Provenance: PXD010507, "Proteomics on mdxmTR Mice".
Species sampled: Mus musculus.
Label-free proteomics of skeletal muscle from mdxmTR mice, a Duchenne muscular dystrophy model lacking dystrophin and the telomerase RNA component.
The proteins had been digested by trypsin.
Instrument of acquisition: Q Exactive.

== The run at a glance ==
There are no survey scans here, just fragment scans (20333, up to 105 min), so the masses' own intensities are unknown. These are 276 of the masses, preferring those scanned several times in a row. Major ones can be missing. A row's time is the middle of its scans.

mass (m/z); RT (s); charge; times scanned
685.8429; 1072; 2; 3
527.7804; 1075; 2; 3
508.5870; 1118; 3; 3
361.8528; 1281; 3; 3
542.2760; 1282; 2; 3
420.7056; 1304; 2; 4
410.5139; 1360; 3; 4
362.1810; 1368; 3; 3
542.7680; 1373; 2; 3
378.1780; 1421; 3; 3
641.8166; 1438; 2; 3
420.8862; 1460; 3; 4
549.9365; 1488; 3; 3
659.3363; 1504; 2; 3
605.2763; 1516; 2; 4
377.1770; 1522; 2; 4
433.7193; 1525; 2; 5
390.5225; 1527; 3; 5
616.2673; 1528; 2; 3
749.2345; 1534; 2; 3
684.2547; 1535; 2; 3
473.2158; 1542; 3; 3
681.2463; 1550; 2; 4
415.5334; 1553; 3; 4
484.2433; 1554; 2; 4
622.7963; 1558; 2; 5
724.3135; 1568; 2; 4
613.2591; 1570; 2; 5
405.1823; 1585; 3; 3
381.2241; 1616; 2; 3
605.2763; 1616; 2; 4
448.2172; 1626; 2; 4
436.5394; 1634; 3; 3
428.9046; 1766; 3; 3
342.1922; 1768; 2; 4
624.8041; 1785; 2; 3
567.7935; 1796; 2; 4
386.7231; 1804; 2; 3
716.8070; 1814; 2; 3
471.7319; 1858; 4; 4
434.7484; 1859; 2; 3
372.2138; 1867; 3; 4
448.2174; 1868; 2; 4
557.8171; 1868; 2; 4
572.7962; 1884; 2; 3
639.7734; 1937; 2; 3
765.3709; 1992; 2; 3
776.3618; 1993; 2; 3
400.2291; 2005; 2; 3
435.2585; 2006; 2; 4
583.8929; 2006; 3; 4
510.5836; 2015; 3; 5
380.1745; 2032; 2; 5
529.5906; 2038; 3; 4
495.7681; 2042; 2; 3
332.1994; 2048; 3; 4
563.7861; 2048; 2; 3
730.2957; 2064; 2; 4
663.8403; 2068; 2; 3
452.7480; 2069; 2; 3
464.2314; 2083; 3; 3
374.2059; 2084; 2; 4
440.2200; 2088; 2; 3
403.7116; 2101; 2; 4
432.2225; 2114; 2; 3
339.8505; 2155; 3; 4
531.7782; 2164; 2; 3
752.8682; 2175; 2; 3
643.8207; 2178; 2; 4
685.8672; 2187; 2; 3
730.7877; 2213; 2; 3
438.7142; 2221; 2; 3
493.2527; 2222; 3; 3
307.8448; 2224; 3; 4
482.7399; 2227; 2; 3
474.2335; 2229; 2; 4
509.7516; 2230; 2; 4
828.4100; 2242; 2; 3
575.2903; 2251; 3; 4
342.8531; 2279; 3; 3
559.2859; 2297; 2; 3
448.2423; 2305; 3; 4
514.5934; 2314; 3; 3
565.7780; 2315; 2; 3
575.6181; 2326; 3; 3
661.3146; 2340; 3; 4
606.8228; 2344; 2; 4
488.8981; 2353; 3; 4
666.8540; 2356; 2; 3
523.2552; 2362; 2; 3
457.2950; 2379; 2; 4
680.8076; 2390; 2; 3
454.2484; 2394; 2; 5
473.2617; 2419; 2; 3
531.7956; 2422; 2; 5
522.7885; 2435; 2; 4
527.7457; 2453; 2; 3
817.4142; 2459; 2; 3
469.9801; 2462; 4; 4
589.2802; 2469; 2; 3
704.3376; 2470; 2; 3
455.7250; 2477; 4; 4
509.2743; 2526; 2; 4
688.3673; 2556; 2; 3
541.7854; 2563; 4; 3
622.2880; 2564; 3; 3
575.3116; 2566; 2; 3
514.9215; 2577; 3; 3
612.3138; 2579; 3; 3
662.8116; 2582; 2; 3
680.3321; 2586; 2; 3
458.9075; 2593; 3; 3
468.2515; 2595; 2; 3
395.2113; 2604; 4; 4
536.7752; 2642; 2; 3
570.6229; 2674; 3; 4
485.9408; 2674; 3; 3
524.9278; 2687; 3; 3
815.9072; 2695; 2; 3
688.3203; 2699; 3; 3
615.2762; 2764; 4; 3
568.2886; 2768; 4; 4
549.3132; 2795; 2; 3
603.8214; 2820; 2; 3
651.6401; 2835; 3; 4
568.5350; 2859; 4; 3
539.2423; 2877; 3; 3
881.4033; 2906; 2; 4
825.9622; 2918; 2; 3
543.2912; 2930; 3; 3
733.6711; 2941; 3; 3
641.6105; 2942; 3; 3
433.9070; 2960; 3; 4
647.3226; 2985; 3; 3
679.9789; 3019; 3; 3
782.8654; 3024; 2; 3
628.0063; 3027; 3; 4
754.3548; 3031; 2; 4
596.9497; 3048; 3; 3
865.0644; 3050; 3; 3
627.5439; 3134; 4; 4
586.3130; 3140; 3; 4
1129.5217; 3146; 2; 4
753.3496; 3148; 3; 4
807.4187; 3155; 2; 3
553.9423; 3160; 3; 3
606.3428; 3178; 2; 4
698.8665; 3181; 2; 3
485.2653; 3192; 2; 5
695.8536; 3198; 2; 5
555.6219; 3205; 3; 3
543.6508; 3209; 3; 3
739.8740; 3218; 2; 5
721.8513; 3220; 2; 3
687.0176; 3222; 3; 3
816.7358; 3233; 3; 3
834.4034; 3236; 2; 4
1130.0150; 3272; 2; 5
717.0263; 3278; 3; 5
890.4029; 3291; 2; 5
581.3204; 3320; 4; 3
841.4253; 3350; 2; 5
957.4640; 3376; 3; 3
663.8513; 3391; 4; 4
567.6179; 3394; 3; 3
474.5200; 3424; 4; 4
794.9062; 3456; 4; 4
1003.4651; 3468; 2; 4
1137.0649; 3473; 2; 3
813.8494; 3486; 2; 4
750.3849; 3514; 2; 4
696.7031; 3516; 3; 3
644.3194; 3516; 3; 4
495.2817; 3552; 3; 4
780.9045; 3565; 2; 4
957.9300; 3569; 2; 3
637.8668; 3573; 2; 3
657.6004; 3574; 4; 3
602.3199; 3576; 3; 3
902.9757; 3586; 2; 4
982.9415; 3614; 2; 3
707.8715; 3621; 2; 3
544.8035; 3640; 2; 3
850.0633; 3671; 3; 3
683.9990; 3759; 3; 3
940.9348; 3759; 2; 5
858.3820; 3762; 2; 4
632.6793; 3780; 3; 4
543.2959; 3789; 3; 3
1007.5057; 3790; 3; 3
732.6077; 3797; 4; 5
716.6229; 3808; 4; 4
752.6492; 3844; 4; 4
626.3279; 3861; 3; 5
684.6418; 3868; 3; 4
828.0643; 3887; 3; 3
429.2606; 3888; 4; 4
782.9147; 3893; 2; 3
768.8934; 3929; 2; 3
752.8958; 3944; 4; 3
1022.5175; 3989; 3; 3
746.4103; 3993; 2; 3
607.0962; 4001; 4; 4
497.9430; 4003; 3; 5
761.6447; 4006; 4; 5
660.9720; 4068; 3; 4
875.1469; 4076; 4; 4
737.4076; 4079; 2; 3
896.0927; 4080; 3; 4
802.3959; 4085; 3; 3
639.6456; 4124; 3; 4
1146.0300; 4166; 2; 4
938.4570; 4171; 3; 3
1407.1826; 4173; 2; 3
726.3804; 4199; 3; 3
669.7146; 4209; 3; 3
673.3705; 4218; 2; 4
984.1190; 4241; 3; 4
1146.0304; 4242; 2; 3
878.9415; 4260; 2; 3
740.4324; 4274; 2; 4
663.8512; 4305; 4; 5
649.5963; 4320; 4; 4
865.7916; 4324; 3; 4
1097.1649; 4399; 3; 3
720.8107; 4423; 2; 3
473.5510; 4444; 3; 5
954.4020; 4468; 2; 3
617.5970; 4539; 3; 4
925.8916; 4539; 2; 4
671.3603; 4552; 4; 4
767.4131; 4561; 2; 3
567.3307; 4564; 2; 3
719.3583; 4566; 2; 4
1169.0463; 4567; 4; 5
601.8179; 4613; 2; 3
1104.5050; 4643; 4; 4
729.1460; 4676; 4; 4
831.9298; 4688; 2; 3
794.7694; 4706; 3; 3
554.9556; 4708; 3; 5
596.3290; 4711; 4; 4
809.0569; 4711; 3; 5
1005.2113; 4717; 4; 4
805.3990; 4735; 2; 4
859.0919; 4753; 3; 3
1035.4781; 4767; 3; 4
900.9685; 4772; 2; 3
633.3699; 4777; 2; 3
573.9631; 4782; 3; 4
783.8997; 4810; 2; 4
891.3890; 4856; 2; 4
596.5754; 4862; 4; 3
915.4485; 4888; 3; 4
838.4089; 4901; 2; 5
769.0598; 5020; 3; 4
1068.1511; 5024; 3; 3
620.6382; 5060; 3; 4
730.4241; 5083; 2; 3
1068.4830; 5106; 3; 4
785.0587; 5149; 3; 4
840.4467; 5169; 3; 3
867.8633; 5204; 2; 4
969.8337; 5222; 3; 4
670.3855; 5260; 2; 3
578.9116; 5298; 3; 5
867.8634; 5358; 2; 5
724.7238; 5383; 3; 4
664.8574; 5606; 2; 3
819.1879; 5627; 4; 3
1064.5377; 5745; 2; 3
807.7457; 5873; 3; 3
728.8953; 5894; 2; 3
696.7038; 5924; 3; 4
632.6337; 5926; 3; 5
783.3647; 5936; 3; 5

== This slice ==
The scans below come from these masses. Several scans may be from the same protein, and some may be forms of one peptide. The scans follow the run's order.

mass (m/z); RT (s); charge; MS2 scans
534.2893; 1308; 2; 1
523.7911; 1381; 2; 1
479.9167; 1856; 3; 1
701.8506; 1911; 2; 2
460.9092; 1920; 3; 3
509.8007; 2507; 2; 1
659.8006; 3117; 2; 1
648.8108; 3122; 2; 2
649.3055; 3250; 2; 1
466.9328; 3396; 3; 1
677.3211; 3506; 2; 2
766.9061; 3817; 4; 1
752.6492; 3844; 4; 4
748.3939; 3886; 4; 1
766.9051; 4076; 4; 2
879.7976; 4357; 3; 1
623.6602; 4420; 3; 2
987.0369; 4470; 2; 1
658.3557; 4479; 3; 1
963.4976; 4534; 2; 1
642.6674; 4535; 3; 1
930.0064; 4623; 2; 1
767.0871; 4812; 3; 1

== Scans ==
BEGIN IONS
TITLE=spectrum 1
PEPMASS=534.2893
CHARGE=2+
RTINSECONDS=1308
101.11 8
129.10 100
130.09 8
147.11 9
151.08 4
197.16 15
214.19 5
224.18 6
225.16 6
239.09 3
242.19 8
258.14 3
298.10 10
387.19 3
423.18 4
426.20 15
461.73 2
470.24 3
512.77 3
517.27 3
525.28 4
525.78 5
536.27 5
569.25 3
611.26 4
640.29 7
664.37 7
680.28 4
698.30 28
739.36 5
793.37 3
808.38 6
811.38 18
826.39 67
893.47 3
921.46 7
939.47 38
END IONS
Peptide candidates:
- KLSVVDQEK + a sodium ion in place of a proton (+21.982 Da) (site open) (90%)
Peak assignments:
mz,ion
101.11,a1
129.10,y1-18
130.09,y1-17
147.11,y1
214.19,a2
224.18,b2-18
225.16,b2-17
242.19,b2
426.20,y3
461.73,y8-17^2
470.24,y8^2
525.28,prec-18^2
525.78,prec-17^2
640.29,y5
739.36,y6
808.38,y7-18
826.39,y7
893.47,a8
921.46,b8
939.47,y8

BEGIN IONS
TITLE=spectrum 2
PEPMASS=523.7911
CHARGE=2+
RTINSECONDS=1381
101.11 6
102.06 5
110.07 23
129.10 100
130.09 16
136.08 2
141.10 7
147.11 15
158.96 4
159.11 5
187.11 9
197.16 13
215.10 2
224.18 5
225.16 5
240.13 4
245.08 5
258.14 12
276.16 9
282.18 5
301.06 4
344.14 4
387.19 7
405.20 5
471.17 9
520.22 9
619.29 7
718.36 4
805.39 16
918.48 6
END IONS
Relative to scan 1, this peptide measures about 21.00 Da lighter. Recurring here: that scan's y1. Shifted by that mass: scan 1's y3 to 405.20, y5 to 619.29, y6 to 718.36, y7 to 805.39, y8 to 918.48.
Peptide candidates:
- KLSVVDQ[+0.9840]EK (99%)
Peak assignments:
mz,ion
101.11,a1
102.06,immonium E
129.10,y1-18
130.09,y1-17
147.11,y1
224.18,b2-18
225.16,b2-17
258.14,y2-18
276.16,y2
344.14,internal VDQ[+0.9840]
387.19,y3-18
405.20,y3
520.22,y4
619.29,y5
718.36,y6
805.39,y7
918.48,y8

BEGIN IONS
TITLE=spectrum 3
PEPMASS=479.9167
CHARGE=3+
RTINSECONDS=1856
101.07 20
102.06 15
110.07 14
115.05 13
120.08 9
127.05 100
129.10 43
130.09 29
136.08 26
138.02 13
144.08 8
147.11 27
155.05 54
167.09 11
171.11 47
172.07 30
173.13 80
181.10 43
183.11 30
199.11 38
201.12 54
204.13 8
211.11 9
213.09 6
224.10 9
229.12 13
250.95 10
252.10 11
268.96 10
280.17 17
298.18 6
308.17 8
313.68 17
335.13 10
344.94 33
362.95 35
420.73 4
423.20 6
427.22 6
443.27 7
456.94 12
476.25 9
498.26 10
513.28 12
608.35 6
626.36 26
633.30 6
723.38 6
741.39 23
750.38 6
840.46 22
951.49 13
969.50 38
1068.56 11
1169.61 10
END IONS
Peptide candidates:
- GNPTVEVDLH[+57.0215]TAK (70%)
Peak assignments:
mz,ion
102.06,immonium E
110.07,immonium H
129.10,y1-18
130.09,y1-17
144.08,a2
147.11,y1
155.05,b2-17
172.07,b2
201.12,y2-17
252.10,b3-17
280.17,internal PTV-18
298.18,internal PTV
313.68,y5^2
420.73,y7^2
423.20,internal DLH[+57.0215]
427.22,internal PTVE
476.25,y8-18^2
513.28,y4
608.35,y5-18
626.36,y5
723.38,y6-18
741.39,y6
840.46,y7
951.49,y8-18
969.50,y8
1068.56,y9
1169.61,y10

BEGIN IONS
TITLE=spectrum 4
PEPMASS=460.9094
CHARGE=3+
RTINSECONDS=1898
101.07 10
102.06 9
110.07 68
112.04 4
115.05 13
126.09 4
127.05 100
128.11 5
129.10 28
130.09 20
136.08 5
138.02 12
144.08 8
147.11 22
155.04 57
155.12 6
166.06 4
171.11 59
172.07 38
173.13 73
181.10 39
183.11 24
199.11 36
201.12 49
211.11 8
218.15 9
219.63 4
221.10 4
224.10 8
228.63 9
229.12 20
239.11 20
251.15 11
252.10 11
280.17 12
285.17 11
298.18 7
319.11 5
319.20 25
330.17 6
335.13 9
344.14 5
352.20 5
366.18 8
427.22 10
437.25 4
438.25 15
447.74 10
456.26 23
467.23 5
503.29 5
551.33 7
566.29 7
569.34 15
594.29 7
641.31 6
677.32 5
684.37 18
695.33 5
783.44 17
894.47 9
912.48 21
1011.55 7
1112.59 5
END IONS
Peptide candidates:
- GNPTVEVDLHTAK (99%)
Peak assignments:
mz,ion
102.06,immonium E
110.07,immonium H
129.10,y1-18
130.09,y1-17
144.08,a2
147.11,y1
155.04,b2-17
171.11,internal PT-28
172.07,b2
181.10,internal PT-18
199.11,internal PT
201.12,y2-17
211.11,internal VE-18
218.15,y2
219.63,y4-18^2
221.10,internal HT-18
228.63,y4^2
229.12,internal VE
239.11,internal HT
251.15,internal LH
252.10,b3-17
280.17,internal PTV-18
285.17,y5^2
298.18,internal PTV
319.20,y3
330.17,internal TVE
344.14,internal EVD
352.20,internal LHT
366.18,internal DLH
427.22,internal PTVE
438.25,y4-18
447.74,y8-18^2
456.26,y4
467.23,internal DLHT
551.33,y5-18
569.34,y5
641.31,internal PTVEVD
684.37,y6
783.44,y7
894.47,y8-18
912.48,y8
1011.55,y9
1112.59,y10

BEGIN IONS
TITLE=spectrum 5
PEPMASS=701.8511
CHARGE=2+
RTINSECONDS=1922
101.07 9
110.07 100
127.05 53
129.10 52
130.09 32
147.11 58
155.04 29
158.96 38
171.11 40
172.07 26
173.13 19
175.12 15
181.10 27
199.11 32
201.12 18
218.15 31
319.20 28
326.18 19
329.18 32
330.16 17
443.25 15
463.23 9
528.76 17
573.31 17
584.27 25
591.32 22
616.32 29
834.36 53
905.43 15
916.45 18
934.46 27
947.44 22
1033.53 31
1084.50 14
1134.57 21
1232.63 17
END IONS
Relative to scan 4, this peptide measures about 21.98 Da heavier. Shared peaks include scan 4's b2, y1, y2 and y3. Shifted by that mass: that scan's y8 to 934.46, y9 to 1033.53, y10 to 1134.57.
Peptide candidates:
- GNPTVEVDLHTAK and a sodium ion in place of a proton (+21.982 Da), position not fixed by the fragments (90%)
Peak assignments:
mz,ion
110.07,immonium H
129.10,y1-18
130.09,y1-17
147.11,y1
155.04,b2-17
171.11,internal PT-28
172.07,b2
181.10,internal PT-18
199.11,internal PT
201.12,y2-17
218.15,y2
319.20,y3
584.27,b11-18^2
616.32,y11^2
834.36,b8
916.45,y8-18
934.46,y8
947.44,b9
1033.53,y9
1084.50,b10
1134.57,y10

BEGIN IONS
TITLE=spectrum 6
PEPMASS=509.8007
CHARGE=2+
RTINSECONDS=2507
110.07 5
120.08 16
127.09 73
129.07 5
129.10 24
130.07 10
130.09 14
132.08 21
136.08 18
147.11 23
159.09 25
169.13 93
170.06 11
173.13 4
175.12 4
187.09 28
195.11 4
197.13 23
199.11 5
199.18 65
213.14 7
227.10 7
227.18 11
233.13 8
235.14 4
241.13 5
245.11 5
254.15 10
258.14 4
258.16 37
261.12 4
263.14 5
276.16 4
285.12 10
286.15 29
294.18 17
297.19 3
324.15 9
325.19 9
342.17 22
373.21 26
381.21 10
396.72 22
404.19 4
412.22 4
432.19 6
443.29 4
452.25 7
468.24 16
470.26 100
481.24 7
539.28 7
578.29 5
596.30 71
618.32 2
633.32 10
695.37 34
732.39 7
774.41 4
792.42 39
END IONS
Peptide candidates:
- ILPVGASSFK (99%)
Peak assignments:
mz,ion
120.08,immonium F
129.10,y1-18
130.09,y1-17
147.11,y1
199.18,a2
227.18,b2
254.15,internal PVG
294.18,y2
325.19,internal PVGA
381.21,y3
396.72,y8^2
412.22,internal PVGAS
468.24,y4
539.28,y5
578.29,y6-18
596.30,y6
695.37,y7
774.41,y8-18
792.42,y8

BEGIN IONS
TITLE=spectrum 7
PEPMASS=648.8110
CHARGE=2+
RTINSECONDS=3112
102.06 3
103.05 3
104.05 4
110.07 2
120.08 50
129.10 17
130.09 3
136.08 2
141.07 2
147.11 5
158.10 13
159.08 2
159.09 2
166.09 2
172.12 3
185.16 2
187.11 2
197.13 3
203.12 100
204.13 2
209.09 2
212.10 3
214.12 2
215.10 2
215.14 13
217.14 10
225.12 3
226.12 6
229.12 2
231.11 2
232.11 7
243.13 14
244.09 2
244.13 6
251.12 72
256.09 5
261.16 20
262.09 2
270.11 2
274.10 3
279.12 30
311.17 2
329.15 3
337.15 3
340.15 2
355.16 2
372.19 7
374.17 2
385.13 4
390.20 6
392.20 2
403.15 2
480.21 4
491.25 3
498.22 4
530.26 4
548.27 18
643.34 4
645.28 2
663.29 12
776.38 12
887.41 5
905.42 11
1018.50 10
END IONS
Peptide candidates:
- FMIELDGTENK (99%)
Peak assignments:
mz,ion
102.06,immonium E
104.05,immonium M
120.08,immonium F
129.10,y1-18
130.09,y1-17
141.07,internal GT-18
147.11,y1
159.08,internal GT
215.14,internal IE-28
225.12,internal IE-18
229.12,internal LD
243.13,internal IE
244.09,internal EN
244.13,y2-17
251.12,a2
256.09,internal DGT-18
261.16,y2
274.10,internal DGT
279.12,b2
372.19,y3-18
374.17,internal MIE
390.20,y3
392.20,b3
403.15,internal DGTE
491.25,y4
530.26,y5-18
548.27,y5
645.28,y6-18
663.29,y6
776.38,y7
887.41,y8-18
905.42,y8
1018.50,y9

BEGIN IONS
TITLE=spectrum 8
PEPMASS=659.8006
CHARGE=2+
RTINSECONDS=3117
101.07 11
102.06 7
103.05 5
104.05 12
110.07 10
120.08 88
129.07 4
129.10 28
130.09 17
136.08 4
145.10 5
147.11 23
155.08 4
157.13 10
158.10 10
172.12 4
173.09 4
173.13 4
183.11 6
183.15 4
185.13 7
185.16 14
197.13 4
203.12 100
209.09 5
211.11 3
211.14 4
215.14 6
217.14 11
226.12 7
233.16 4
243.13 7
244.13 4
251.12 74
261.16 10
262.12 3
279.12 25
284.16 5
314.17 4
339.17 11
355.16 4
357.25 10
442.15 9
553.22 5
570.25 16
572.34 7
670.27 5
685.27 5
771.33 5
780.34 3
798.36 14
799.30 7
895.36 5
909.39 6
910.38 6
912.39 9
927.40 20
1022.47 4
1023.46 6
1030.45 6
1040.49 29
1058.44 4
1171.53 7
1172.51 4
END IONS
Compared with scan 7, the neutral mass is about 21.98 Da heavier. Shared peaks include that scan's b2, y1 and y2. Moved by the same mass: scan 7's y6 to 685.27, y7 to 798.36, y8 to 927.40, y9 to 1040.49.
Peptide candidates:
- FMIELDGTENK and a sodium ion in place of a proton (+21.982 Da), position not fixed by the fragments (90%)
Peak assignments:
mz,ion
102.06,immonium E
104.05,immonium M
120.08,immonium F
129.10,y1-18
130.09,y1-17
147.11,y1
215.14,internal IE-28
243.13,internal IE
244.13,y2-17
251.12,a2
261.16,y2
279.12,b2
685.27,y6
771.33,b6
780.34,y7-18
798.36,y7
909.39,y8-18
910.38,y8-17
927.40,y8
1022.47,y9-18
1023.46,y9-17
1030.45,a9
1040.49,y9
1058.44,b9
1171.53,y10

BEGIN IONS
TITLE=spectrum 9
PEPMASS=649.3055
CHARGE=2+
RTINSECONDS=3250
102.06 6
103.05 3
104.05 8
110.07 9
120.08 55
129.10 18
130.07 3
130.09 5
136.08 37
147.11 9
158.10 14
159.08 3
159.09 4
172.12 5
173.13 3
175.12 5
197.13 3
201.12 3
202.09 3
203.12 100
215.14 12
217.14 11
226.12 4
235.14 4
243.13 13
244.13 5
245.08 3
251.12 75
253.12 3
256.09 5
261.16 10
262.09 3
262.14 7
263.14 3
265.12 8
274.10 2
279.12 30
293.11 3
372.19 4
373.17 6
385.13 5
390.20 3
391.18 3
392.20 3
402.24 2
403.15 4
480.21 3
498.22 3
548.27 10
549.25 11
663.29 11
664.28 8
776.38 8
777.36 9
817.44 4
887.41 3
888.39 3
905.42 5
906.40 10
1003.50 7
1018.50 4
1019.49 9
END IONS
Peptide candidates:
- FMIELDGTEN[+0.9840]K (45%)
- FMIELDGTENK with an M+1 precursor (25%)
The extra dalton could be deamidation or an isotope peak.
Peak assignments (first sequence):
mz,ion
102.06,immonium E
104.05,immonium M
120.08,immonium F
129.10,y1-18
130.09,y1-17
147.11,y1
244.13,y2-18
251.12,a2
256.09,internal DGT-18
262.14,y2
274.10,internal DGT
279.12,b2
373.17,y3-18
391.18,y3
392.20,b3
403.15,internal DGTE
549.25,y5
664.28,y6
777.36,y7
888.39,y8-18
906.40,y8
1019.49,y9

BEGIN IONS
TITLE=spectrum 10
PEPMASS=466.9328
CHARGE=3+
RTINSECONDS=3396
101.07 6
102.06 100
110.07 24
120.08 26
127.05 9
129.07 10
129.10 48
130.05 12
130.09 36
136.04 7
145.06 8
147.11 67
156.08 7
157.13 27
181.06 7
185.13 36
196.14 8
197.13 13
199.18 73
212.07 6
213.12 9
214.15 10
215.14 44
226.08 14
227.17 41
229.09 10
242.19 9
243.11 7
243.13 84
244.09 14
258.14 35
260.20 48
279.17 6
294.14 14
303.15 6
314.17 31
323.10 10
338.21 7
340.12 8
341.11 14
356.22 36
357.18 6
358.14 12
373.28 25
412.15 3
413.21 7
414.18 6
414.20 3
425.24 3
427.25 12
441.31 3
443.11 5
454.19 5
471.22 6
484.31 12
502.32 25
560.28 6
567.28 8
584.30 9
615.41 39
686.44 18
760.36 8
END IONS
Peptide candidates:
- ILENNEALELLK (99%)
Peak assignments:
mz,ion
102.06,immonium E
129.10,y1-18
130.09,y1-17
147.11,y1
199.18,a2
227.17,b2
242.19,y2-18
260.20,y2
314.17,internal EAL
338.21,b3-18
340.12,internal ENN-18
356.22,b3
357.18,internal LEN
358.14,internal ENN
373.28,y3
427.25,internal ALEL
471.22,internal LENN
484.31,y4-18
502.32,y4
567.28,b5-17
584.30,b5
615.41,y5
686.44,y6

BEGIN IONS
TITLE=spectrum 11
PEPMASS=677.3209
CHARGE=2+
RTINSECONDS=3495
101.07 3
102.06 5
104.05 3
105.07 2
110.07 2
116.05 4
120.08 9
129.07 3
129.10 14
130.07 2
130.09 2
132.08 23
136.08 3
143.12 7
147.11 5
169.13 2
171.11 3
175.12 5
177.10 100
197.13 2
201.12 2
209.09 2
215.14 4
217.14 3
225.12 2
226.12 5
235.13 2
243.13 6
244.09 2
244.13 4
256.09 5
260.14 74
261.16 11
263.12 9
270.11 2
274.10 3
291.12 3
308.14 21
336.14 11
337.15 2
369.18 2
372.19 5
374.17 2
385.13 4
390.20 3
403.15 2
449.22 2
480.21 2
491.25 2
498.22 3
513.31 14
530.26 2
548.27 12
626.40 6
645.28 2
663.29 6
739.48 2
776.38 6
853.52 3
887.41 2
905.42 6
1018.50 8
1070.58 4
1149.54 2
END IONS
Against scan 7, this peptide measures about 57.02 Da heavier. Recurring here: scan 7's y2, y3, y4, y5, y6, y7, y8 and y9. Shifted by that mass: that scan's b2 to 336.14, b3 to 449.22.
Peptide candidates:
- [+57.0215]-FMIELDGTENK (90%)
Peak assignments:
mz,ion
102.06,immonium E
104.05,immonium M
120.08,immonium F
129.10,y1-18
130.09,y1-17
147.11,y1
177.10,a1
215.14,internal IE-28
225.12,internal IE-18
243.13,internal IE
244.09,internal EN
244.13,y2-17
256.09,internal DGT-18
261.16,y2
274.10,internal DGT
308.14,a2
336.14,b2
372.19,y3-18
374.17,internal MIE
390.20,y3
403.15,internal DGTE
449.22,b3
491.25,y4
530.26,y5-18
548.27,y5
645.28,y6-18
663.29,y6
776.38,y7
887.41,y8-18
905.42,y8
1018.50,y9
1149.54,y10

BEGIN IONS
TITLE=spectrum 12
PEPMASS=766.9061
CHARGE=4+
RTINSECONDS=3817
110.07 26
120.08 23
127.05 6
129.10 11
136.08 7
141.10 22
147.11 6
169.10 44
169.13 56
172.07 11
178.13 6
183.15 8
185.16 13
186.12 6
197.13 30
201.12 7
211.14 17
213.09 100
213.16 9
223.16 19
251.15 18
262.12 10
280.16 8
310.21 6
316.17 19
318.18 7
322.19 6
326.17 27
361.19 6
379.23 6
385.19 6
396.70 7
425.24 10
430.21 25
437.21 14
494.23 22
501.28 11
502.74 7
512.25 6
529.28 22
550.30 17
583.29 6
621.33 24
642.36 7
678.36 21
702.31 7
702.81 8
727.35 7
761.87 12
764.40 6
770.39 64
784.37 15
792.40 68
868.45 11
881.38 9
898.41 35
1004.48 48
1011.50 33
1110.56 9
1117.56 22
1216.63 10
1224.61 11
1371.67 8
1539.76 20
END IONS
Peptide candidates:
- HIADLAGNPDLVLPVPAFNVINGGSH[+57.0215]AGNK (70%)
Peak assignments:
mz,ion
110.07,immonium H
120.08,immonium F
129.10,y1-18
141.10,internal PA-28
147.11,y1
169.10,internal PA
169.13,internal PV-28
172.07,internal GN
183.15,internal LP-28
185.16,internal LV-28
197.13,internal PV
211.14,internal LP
213.09,internal PD
213.16,internal LV
223.16,a2
251.15,b2
262.12,internal FN
310.21,internal VLP
316.17,internal PAF
318.18,y3
322.19,b3
326.17,internal PDL
361.19,internal FNV
396.70,b8^2
425.24,internal PDLV
430.21,internal PAFN
437.21,b4
494.23,b10-17^2
502.74,b10^2
529.28,internal PAFNV
550.30,b5
583.29,y5
621.33,b6
642.36,internal PAFNVI
678.36,b7
727.35,y7
761.87,y15-17^2
764.40,a8
770.39,y15^2
784.37,y8
792.40,b8
868.45,y17^2
881.38,y9-17
898.41,y9
1004.48,b10
1011.50,y10
1110.56,y11
1117.56,b11
1216.63,b12
1224.61,y12
1371.67,y13
1539.76,y15

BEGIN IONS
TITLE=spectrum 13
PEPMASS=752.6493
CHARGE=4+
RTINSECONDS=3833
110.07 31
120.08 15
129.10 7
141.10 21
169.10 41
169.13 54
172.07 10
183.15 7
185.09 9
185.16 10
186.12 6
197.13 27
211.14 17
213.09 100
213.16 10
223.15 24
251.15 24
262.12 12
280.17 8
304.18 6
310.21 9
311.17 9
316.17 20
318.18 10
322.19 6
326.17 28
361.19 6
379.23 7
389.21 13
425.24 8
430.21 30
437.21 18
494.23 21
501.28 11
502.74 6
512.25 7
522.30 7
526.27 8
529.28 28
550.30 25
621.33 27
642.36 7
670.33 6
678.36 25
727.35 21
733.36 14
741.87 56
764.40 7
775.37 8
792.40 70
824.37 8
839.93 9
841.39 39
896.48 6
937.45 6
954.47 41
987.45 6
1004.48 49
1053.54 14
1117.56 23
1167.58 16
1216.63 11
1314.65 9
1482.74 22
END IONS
Peptide candidates:
- HIADLAGNPDLVLPVPAFNVINGGSHAGNK (99%)
Peak assignments:
mz,ion
110.07,immonium H
120.08,immonium F
129.10,y1-18
141.10,internal PA-28
169.10,internal PA
169.13,internal PV-28
172.07,internal GN
183.15,internal LP-28
185.09,internal PD-28
185.16,internal LV-28
197.13,internal PV
211.14,internal LP
213.09,internal PD
213.16,internal LV
223.15,a2
251.15,b2
262.12,internal FN
304.18,b3-18
310.21,internal VLP
311.17,b6^2
316.17,internal PAF
318.18,y3
322.19,b3
326.17,internal PDL
361.19,internal FNV
389.21,y4
425.24,internal PDLV
430.21,internal PAFN
437.21,b4
494.23,b10-17^2
502.74,b10^2
522.30,a5
526.27,y5
529.28,internal PAFNV
550.30,b5
621.33,b6
642.36,internal PAFNVI
670.33,y7
678.36,b7
727.35,y8
733.36,y15-17^2
741.87,y15^2
764.40,a8
775.37,b8-17
792.40,b8
824.37,y9-17
839.93,y17^2
841.39,y9
896.48,y18^2
937.45,y10-17
954.47,y10
987.45,b10-17
1004.48,b10
1053.54,y11
1117.56,b11
1167.58,y12
1216.63,b12
1314.65,y13
1482.74,y15

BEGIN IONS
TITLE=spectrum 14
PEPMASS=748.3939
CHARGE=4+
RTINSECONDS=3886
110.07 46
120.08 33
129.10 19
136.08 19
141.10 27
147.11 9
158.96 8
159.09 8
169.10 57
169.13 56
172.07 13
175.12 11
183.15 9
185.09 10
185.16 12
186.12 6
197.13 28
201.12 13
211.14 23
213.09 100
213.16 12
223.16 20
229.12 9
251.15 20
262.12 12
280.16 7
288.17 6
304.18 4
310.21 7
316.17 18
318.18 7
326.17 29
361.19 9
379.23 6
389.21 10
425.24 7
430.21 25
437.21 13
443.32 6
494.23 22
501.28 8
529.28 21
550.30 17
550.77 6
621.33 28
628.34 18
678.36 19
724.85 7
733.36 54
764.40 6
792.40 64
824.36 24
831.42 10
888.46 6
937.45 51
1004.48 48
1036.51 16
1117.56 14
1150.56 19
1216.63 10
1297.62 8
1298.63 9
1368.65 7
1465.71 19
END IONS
Relative to scan 13, the neutral mass is about 17.02 Da lighter. The peaks in common include scan 13's b6, b7, b8, b10, b11, b12, y3 and y4. Moved by the same mass: that scan's y9 to 824.36, y10 to 937.45, y11 to 1036.51, y12 to 1150.56, y13 to 1297.62.
Peptide candidates:
- HIADLAGNPDLVLPVPAFNVIN[-17.0265]GGSHAGNK (70%)
Peak assignments:
mz,ion
110.07,immonium H
120.08,immonium F
129.10,y1-18
141.10,internal PA-28
147.11,y1
169.10,internal PA
169.13,internal PV-28
172.07,internal GN
183.15,internal LP-28
185.09,internal PD-28
185.16,internal LV-28
197.13,internal PV
201.12,internal DL-28
211.14,internal LP
213.09,internal PD
213.16,internal LV
223.16,a2
229.12,internal DL
251.15,b2
262.12,internal FN
304.18,b3-18
310.21,internal VLP
316.17,internal PAF
318.18,y3
326.17,internal PDL
361.19,internal FNV
389.21,y4
425.24,internal PDLV
430.21,internal PAFN
437.21,b4
494.23,b10-17^2
529.28,internal PAFNV
550.30,b5
550.77,b11-17^2
621.33,b6
678.36,b7
724.85,y15-17^2
733.36,y15^2
764.40,a8
792.40,b8
824.36,y9
831.42,y17^2
937.45,y10
1004.48,b10
1036.51,y11
1117.56,b11
1150.56,y12
1216.63,b12
1297.62,y13
1298.63,y13 13C
1368.65,y14
1465.71,y15

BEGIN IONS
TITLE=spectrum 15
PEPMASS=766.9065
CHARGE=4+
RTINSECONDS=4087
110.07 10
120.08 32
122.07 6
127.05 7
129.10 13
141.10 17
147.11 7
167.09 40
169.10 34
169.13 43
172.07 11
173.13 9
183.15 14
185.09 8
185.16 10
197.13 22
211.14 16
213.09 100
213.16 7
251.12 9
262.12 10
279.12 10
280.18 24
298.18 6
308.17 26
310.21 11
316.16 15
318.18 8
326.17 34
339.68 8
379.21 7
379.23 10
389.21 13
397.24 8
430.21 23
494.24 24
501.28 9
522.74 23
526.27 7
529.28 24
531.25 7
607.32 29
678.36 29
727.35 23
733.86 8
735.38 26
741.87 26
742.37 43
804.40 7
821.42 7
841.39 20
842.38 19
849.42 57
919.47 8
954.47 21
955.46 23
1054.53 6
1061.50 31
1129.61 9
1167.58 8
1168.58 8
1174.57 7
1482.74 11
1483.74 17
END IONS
Peptide candidates:
- H[+57.0215]IADLAGNPDLVLPVPAFNVINGGSHAGNK (35%)
- [+57.0215]-HIADLAGNPDLVLPVPAFNVINGGSHAGNK (35%)
The site of the modification is ambiguous.
Peak assignments (first sequence):
mz,ion
110.07,immonium H
120.08,immonium F
129.10,y1-18
141.10,internal PA-28
147.11,y1
167.09,a1
169.10,internal PA
169.13,internal PV-28
172.07,internal GN
183.15,internal LP-28
185.09,internal PD-28
185.16,internal LV-28
197.13,internal PV
211.14,internal LP
213.09,internal PD
213.16,internal LV
262.12,internal FN
280.18,a2
308.17,b2
310.21,internal VLP
316.16,internal PAF
318.18,y3
326.17,internal PDL
339.68,b6^2
379.21,b3
389.21,y4
430.21,internal PAFN
494.24,b4
522.74,b10-17^2
526.27,y5
529.28,internal PAFNV
531.25,b10^2
607.32,b5
678.36,b6
727.35,y8
735.38,b7
741.87,y15^2
742.37,y15^2 13C
821.42,a8
841.39,y9
849.42,b8
954.47,y10
1061.50,b10
1167.58,y12
1168.58,y12 13C
1174.57,b11
1482.74,y15
1483.74,y15 13C

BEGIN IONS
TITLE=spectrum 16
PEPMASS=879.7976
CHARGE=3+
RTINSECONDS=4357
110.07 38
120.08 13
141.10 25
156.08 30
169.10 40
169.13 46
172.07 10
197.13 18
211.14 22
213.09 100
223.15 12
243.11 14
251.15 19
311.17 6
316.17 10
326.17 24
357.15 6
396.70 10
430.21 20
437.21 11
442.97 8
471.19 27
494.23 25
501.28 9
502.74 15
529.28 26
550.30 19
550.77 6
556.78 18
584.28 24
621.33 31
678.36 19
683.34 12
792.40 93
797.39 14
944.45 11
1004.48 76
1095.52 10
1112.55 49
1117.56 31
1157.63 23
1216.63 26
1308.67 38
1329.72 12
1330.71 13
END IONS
Compared with scan 13, the neutral mass is about 370.20 Da lighter. The peaks in common include scan 13's b6, b6^2, b7, b8, b10, b10^2, b11 and b12. Moved by the same mass: that scan's y5 to 156.08 (y1 here), y8 to 357.15 (y4 here), y9 to 471.19 (y5 here), y10 to 584.28 (y6 here), y11 to 683.34 (y7 here).
Peptide candidates:
- HIADLAGNPDLVLPVPAFNVINGGSH (99%)
Peak assignments:
mz,ion
110.07,immonium H
120.08,immonium F
141.10,internal PA-28
156.08,y1
169.10,internal PA
169.13,internal PV-28
172.07,internal GN
197.13,internal PV
211.14,internal LP
213.09,internal PD
223.15,a2
243.11,y2
251.15,b2
311.17,b6^2
316.17,internal PAF
326.17,internal PDL
357.15,y4
396.70,b8^2
430.21,internal PAFN
437.21,b4
471.19,y5
494.23,b10-17^2
502.74,b10^2
529.28,internal PAFNV
550.30,b5
550.77,b11-17^2
556.78,y11^2
584.28,y6
621.33,b6
678.36,b7
683.34,y7
792.40,b8
797.39,y8
944.45,y9
1004.48,b10
1095.52,y11-17
1112.55,y11
1117.56,b11
1216.63,b12
1308.67,y13
1329.72,b13
1330.71,b13 13C

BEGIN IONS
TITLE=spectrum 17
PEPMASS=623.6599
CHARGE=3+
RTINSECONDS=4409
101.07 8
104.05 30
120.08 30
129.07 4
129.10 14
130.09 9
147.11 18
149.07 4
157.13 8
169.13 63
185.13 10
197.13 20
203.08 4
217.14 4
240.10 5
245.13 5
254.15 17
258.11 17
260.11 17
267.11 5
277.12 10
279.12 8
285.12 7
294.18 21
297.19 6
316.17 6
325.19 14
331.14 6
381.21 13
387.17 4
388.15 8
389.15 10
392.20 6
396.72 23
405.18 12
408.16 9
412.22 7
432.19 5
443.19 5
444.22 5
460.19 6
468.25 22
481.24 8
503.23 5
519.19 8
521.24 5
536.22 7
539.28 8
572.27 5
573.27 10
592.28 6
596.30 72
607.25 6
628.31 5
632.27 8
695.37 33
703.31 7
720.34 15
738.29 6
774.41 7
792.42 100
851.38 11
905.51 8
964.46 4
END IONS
Compared with scan 6, the neutral mass is about 850.37 Da heavier. Shared peaks include that scan's y2, y3, y4, y5, y6, y7, y8 and y8^2.
Peptide candidates:
- LAMQEFMILPVGASSFK (99%)
Peak assignments:
mz,ion
101.07,immonium Q
104.05,immonium M
120.08,immonium F
129.07,internal GA
129.10,y1-18
130.09,y1-17
147.11,y1
157.13,a2
169.13,internal PV-28
185.13,b2
197.13,internal PV
203.08,internal AM
217.14,internal MI-28
240.10,internal QE-18
245.13,internal MI
254.15,internal PVG
258.11,internal QE
260.11,internal MQ
277.12,internal EF
279.12,internal FM
294.18,y2
316.17,b3
325.19,internal PVGA
331.14,internal AMQ
381.21,y3
387.17,internal QEF-18
389.15,internal MQE
392.20,internal FMI
396.72,y8^2
405.18,internal QEF
408.16,internal EFM
412.22,internal PVGAS
444.22,b4
460.19,internal AMQE
468.25,y4
521.24,internal EFMI
536.22,internal MQEF
539.28,y5
573.27,b5
596.30,y6
695.37,y7
703.31,b6-17
720.34,b6
774.41,y8-18
792.42,y8
851.38,b7
905.51,y9
964.46,b8

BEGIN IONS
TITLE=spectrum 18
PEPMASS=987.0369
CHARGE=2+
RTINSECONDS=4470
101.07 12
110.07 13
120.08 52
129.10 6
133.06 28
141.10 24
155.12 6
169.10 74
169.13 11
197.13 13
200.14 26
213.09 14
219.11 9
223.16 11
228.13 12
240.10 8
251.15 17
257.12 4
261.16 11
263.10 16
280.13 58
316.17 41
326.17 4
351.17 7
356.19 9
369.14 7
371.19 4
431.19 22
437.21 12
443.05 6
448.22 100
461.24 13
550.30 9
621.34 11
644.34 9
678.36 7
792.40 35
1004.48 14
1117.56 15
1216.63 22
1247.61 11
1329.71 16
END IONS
Compared with scan 16, this peptide measures about 664.31 Da lighter. Recurring here: scan 16's b5, b6, b7, b8, b10, b11, b12 and b13.
Peptide candidates:
- HIADLAGNPDLVLPVPAFN (90%)
Peak assignments:
mz,ion
110.07,immonium H
120.08,immonium F
133.06,y1
141.10,internal PA-28
169.10,internal PA
169.13,internal PV-28
197.13,internal PV
213.09,internal PD
219.11,internal AF
223.16,a2
251.15,b2
263.10,y2-17
280.13,y2
316.17,internal PAF
326.17,internal PDL
351.17,y3
356.19,internal LAGN
371.19,internal ADLA
431.19,y4-17
437.21,b4
448.22,y4
550.30,b5
621.34,b6
644.34,y6
678.36,b7
792.40,b8
1004.48,b10
1117.56,b11
1216.63,b12
1329.71,b13

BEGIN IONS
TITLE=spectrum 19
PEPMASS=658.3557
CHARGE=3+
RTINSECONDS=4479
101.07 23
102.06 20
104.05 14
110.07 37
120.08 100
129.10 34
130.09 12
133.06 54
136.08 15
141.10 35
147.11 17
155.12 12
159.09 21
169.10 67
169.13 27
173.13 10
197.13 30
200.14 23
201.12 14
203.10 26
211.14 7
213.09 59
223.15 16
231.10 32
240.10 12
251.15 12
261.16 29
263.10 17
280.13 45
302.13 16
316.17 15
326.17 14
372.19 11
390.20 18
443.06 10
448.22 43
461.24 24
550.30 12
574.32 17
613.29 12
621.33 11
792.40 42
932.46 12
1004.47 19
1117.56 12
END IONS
Same neutral mass as scan 18, in a different charge state and at about the same time. Shared peaks include scan 18's b5, b6, b8, b10, b11, y1, y2 and y4.
Peptide candidates:
- HIADLAGNPDLVLPVPAFN (99%)
Peak assignments:
mz,ion
110.07,immonium H
120.08,immonium F
133.06,y1
223.15,a2
251.15,b2
263.10,y2-17
280.13,y2
316.17,internal PAF
326.17,internal PDL
448.22,y4
550.30,b5
621.33,b6
792.40,b8
1004.47,b10
1117.56,b11

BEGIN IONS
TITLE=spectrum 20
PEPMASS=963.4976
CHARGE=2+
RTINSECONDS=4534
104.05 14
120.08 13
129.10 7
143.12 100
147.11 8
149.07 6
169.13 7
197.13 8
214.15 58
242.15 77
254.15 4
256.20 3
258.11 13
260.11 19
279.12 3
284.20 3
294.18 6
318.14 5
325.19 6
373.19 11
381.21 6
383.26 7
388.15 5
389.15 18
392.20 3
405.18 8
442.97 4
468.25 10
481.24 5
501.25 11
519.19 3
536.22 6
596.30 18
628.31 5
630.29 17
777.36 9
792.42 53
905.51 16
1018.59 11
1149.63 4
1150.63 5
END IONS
Compared with scan 17, the neutral mass is about 57.02 Da heavier. Shared peaks include scan 17's y1, y2, y3, y4, y6, y8 and y9. Moved by the same mass: that scan's b2 to 242.15, b3 to 373.19, b4 to 501.25, b5 to 630.29, b6 to 777.36.
Peptide candidates:
- [+57.0215]-LAMQEFMILPVGASSFK (75%)
Peak assignments:
mz,ion
104.05,immonium M
120.08,immonium F
129.10,y1-18
143.12,a1
147.11,y1
169.13,internal PV-28
197.13,internal PV
214.15,a2
242.15,b2
254.15,internal PVG
258.11,internal QE
260.11,internal MQ
279.12,internal FM
294.18,y2
325.19,internal PVGA
373.19,b3
381.21,y3
389.15,internal MQE
392.20,internal FMI
405.18,internal QEF
468.25,y4
501.25,b4
536.22,internal MQEF
596.30,y6
630.29,b5
777.36,b6
792.42,y8
905.51,y9
1018.59,y10
1149.63,y11
1150.63,y11 13C

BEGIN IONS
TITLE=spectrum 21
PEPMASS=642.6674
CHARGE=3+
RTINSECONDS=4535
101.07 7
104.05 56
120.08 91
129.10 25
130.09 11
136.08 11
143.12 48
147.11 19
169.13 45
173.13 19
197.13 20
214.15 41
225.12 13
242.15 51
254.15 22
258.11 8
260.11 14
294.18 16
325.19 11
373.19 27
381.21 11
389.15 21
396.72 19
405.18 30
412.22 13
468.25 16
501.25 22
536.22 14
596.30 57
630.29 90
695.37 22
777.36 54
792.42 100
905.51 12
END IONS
Compared with scan 17, this peptide measures about 57.02 Da heavier. Shared peaks include that scan's y2, y3, y4, y6, y7, y8, y8^2 and y9. Moved by the same mass: scan 17's b2 to 242.15, b3 to 373.19, b4 to 501.25, b5 to 630.29, b6 to 777.36.
Peptide candidates:
- [+57.0215]-LAMQEFMILPVGASSFK (75%)
Peak assignments:
mz,ion
101.07,immonium Q
104.05,immonium M
120.08,immonium F
129.10,y1-18
130.09,y1-17
143.12,a1
147.11,y1
169.13,internal PV-28
197.13,internal PV
214.15,a2
242.15,b2
254.15,internal PVG
258.11,internal QE
260.11,internal MQ
294.18,y2
325.19,internal PVGA
373.19,b3
381.21,y3
389.15,internal MQE
396.72,y8^2
405.18,internal QEF
412.22,internal PVGAS
468.25,y4
501.25,b4
536.22,internal MQEF
596.30,y6
630.29,b5
695.37,y7
777.36,b6
792.42,y8
905.51,y9

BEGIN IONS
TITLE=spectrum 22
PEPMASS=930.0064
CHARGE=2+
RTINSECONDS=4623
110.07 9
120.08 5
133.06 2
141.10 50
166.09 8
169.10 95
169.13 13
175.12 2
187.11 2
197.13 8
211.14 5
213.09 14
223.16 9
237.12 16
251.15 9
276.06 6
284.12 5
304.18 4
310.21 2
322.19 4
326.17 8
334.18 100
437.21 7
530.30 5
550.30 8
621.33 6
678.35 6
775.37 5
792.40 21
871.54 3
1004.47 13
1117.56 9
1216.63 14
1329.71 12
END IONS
Compared with scan 19, this peptide measures about 114.05 Da lighter. Shared peaks include that scan's b2, b5, b6, b8, b10 and b11. Shifted by that mass: that scan's y2 to 166.09 (y1 here), y4 to 334.18 (y3 here).
Peptide candidates:
- HIADLAGNPDLVLPVPAF (99%)
Peak assignments:
mz,ion
110.07,immonium H
120.08,immonium F
141.10,internal PA-28
166.09,y1
169.10,internal PA
169.13,internal PV-28
197.13,internal PV
211.14,internal LP
213.09,internal PD
223.16,a2
237.12,y2
251.15,b2
304.18,b3-18
310.21,internal VLP
322.19,b3
326.17,internal PDL
334.18,y3
437.21,b4
530.30,y5
550.30,b5
621.33,b6
678.35,b7
775.37,b8-17
792.40,b8
1004.47,b10
1117.56,b11
1216.63,b12
1329.71,b13

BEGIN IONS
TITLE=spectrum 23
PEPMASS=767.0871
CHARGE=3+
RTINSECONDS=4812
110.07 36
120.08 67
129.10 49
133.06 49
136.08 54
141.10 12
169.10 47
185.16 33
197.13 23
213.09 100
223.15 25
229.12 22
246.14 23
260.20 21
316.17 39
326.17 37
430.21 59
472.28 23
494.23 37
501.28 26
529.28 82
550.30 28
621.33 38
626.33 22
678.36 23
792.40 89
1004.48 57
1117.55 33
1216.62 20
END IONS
Against scan 18, the neutral mass is about 326.18 Da heavier. The peaks in common include scan 18's b5, b6, b7, b8, b10, b11, b12 and y1.
Peptide candidates:
- HIADLAGNPDLVLPVPAFNVIN (90%)
Peak assignments:
mz,ion
110.07,immonium H
120.08,immonium F
133.06,y1
141.10,internal PA-28
169.10,internal PA
197.13,internal PV
213.09,internal PD
223.15,a2
229.12,y2-17
246.14,y2
316.17,internal PAF
326.17,internal PDL
430.21,internal PAFN
494.23,b10-17^2
529.28,internal PAFNV
550.30,b5
621.33,b6
626.33,internal PVPAFN
678.36,b7
792.40,b8
1004.48,b10
1117.55,b11
1216.62,b12

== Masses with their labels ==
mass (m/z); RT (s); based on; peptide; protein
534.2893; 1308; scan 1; KLSVVDQEK + a sodium ion in place of a proton (+21.982 Da) (site open); Eno3
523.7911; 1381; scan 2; KLSVVDQ[+0.9840]EK; Eno3
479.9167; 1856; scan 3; GNPTVEVDLH[+57.0215]TAK (uncertain); Eno3, if the peptide is right
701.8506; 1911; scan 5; GNPTVEVDLHTAK + a sodium ion in place of a proton (+21.982 Da) (site open); Eno3
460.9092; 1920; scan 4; GNPTVEVDLHTAK; Eno3
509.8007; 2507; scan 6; ILPVGASSFK; Eno3
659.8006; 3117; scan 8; FMIELDGTENK plus a sodium ion in place of a proton (+21.982 Da), site not determined; Eno3
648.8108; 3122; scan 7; FMIELDGTENK; Eno3
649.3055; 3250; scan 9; FMIELDGTEN[+0.9840]K (only a guess); Eno3, if the peptide is right
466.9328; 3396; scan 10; ILENNEALELLK; Eno3
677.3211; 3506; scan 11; [+57.0215]-FMIELDGTENK; Eno3
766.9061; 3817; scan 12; HIADLAGNPDLVLPVPAFNVINGGSH[+57.0215]AGNK (uncertain); Eno3, if the peptide is right
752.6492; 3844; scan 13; HIADLAGNPDLVLPVPAFNVINGGSHAGNK; Eno3
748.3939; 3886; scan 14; HIADLAGNPDLVLPVPAFNVIN[-17.0265]GGSHAGNK (uncertain); Eno3, if the peptide is right
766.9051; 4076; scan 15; H[+57.0215]IADLAGNPDLVLPVPAFNVINGGSHAGNK (only a guess); Eno3, if the peptide is right
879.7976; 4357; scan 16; HIADLAGNPDLVLPVPAFNVINGGSH; Eno3
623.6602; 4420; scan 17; LAMQEFMILPVGASSFK; Eno3
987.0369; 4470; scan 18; HIADLAGNPDLVLPVPAFN; Eno3
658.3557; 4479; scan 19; HIADLAGNPDLVLPVPAFN; Eno3
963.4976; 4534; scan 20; [+57.0215]-LAMQEFMILPVGASSFK (uncertain); Eno3, if the peptide is right
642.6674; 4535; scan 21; [+57.0215]-LAMQEFMILPVGASSFK (uncertain); Eno3, if the peptide is right
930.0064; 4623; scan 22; HIADLAGNPDLVLPVPAF; Eno3
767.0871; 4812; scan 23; HIADLAGNPDLVLPVPAFNVIN; Eno3

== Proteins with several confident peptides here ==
- Scans 1, 2, 4, 5, 6, 7, 8, 10, 11, 13, 16, 17, 18, 19, 22 and 23: 11 peptides of Beta-enolase (Eno3, P21550). These scans cover residues 16-28, 81-89, 93-103, 133-179 and 217-228 of its 434 residues. Scans 3, 9, 12, 14, 15, 20 and 21 may belong here too.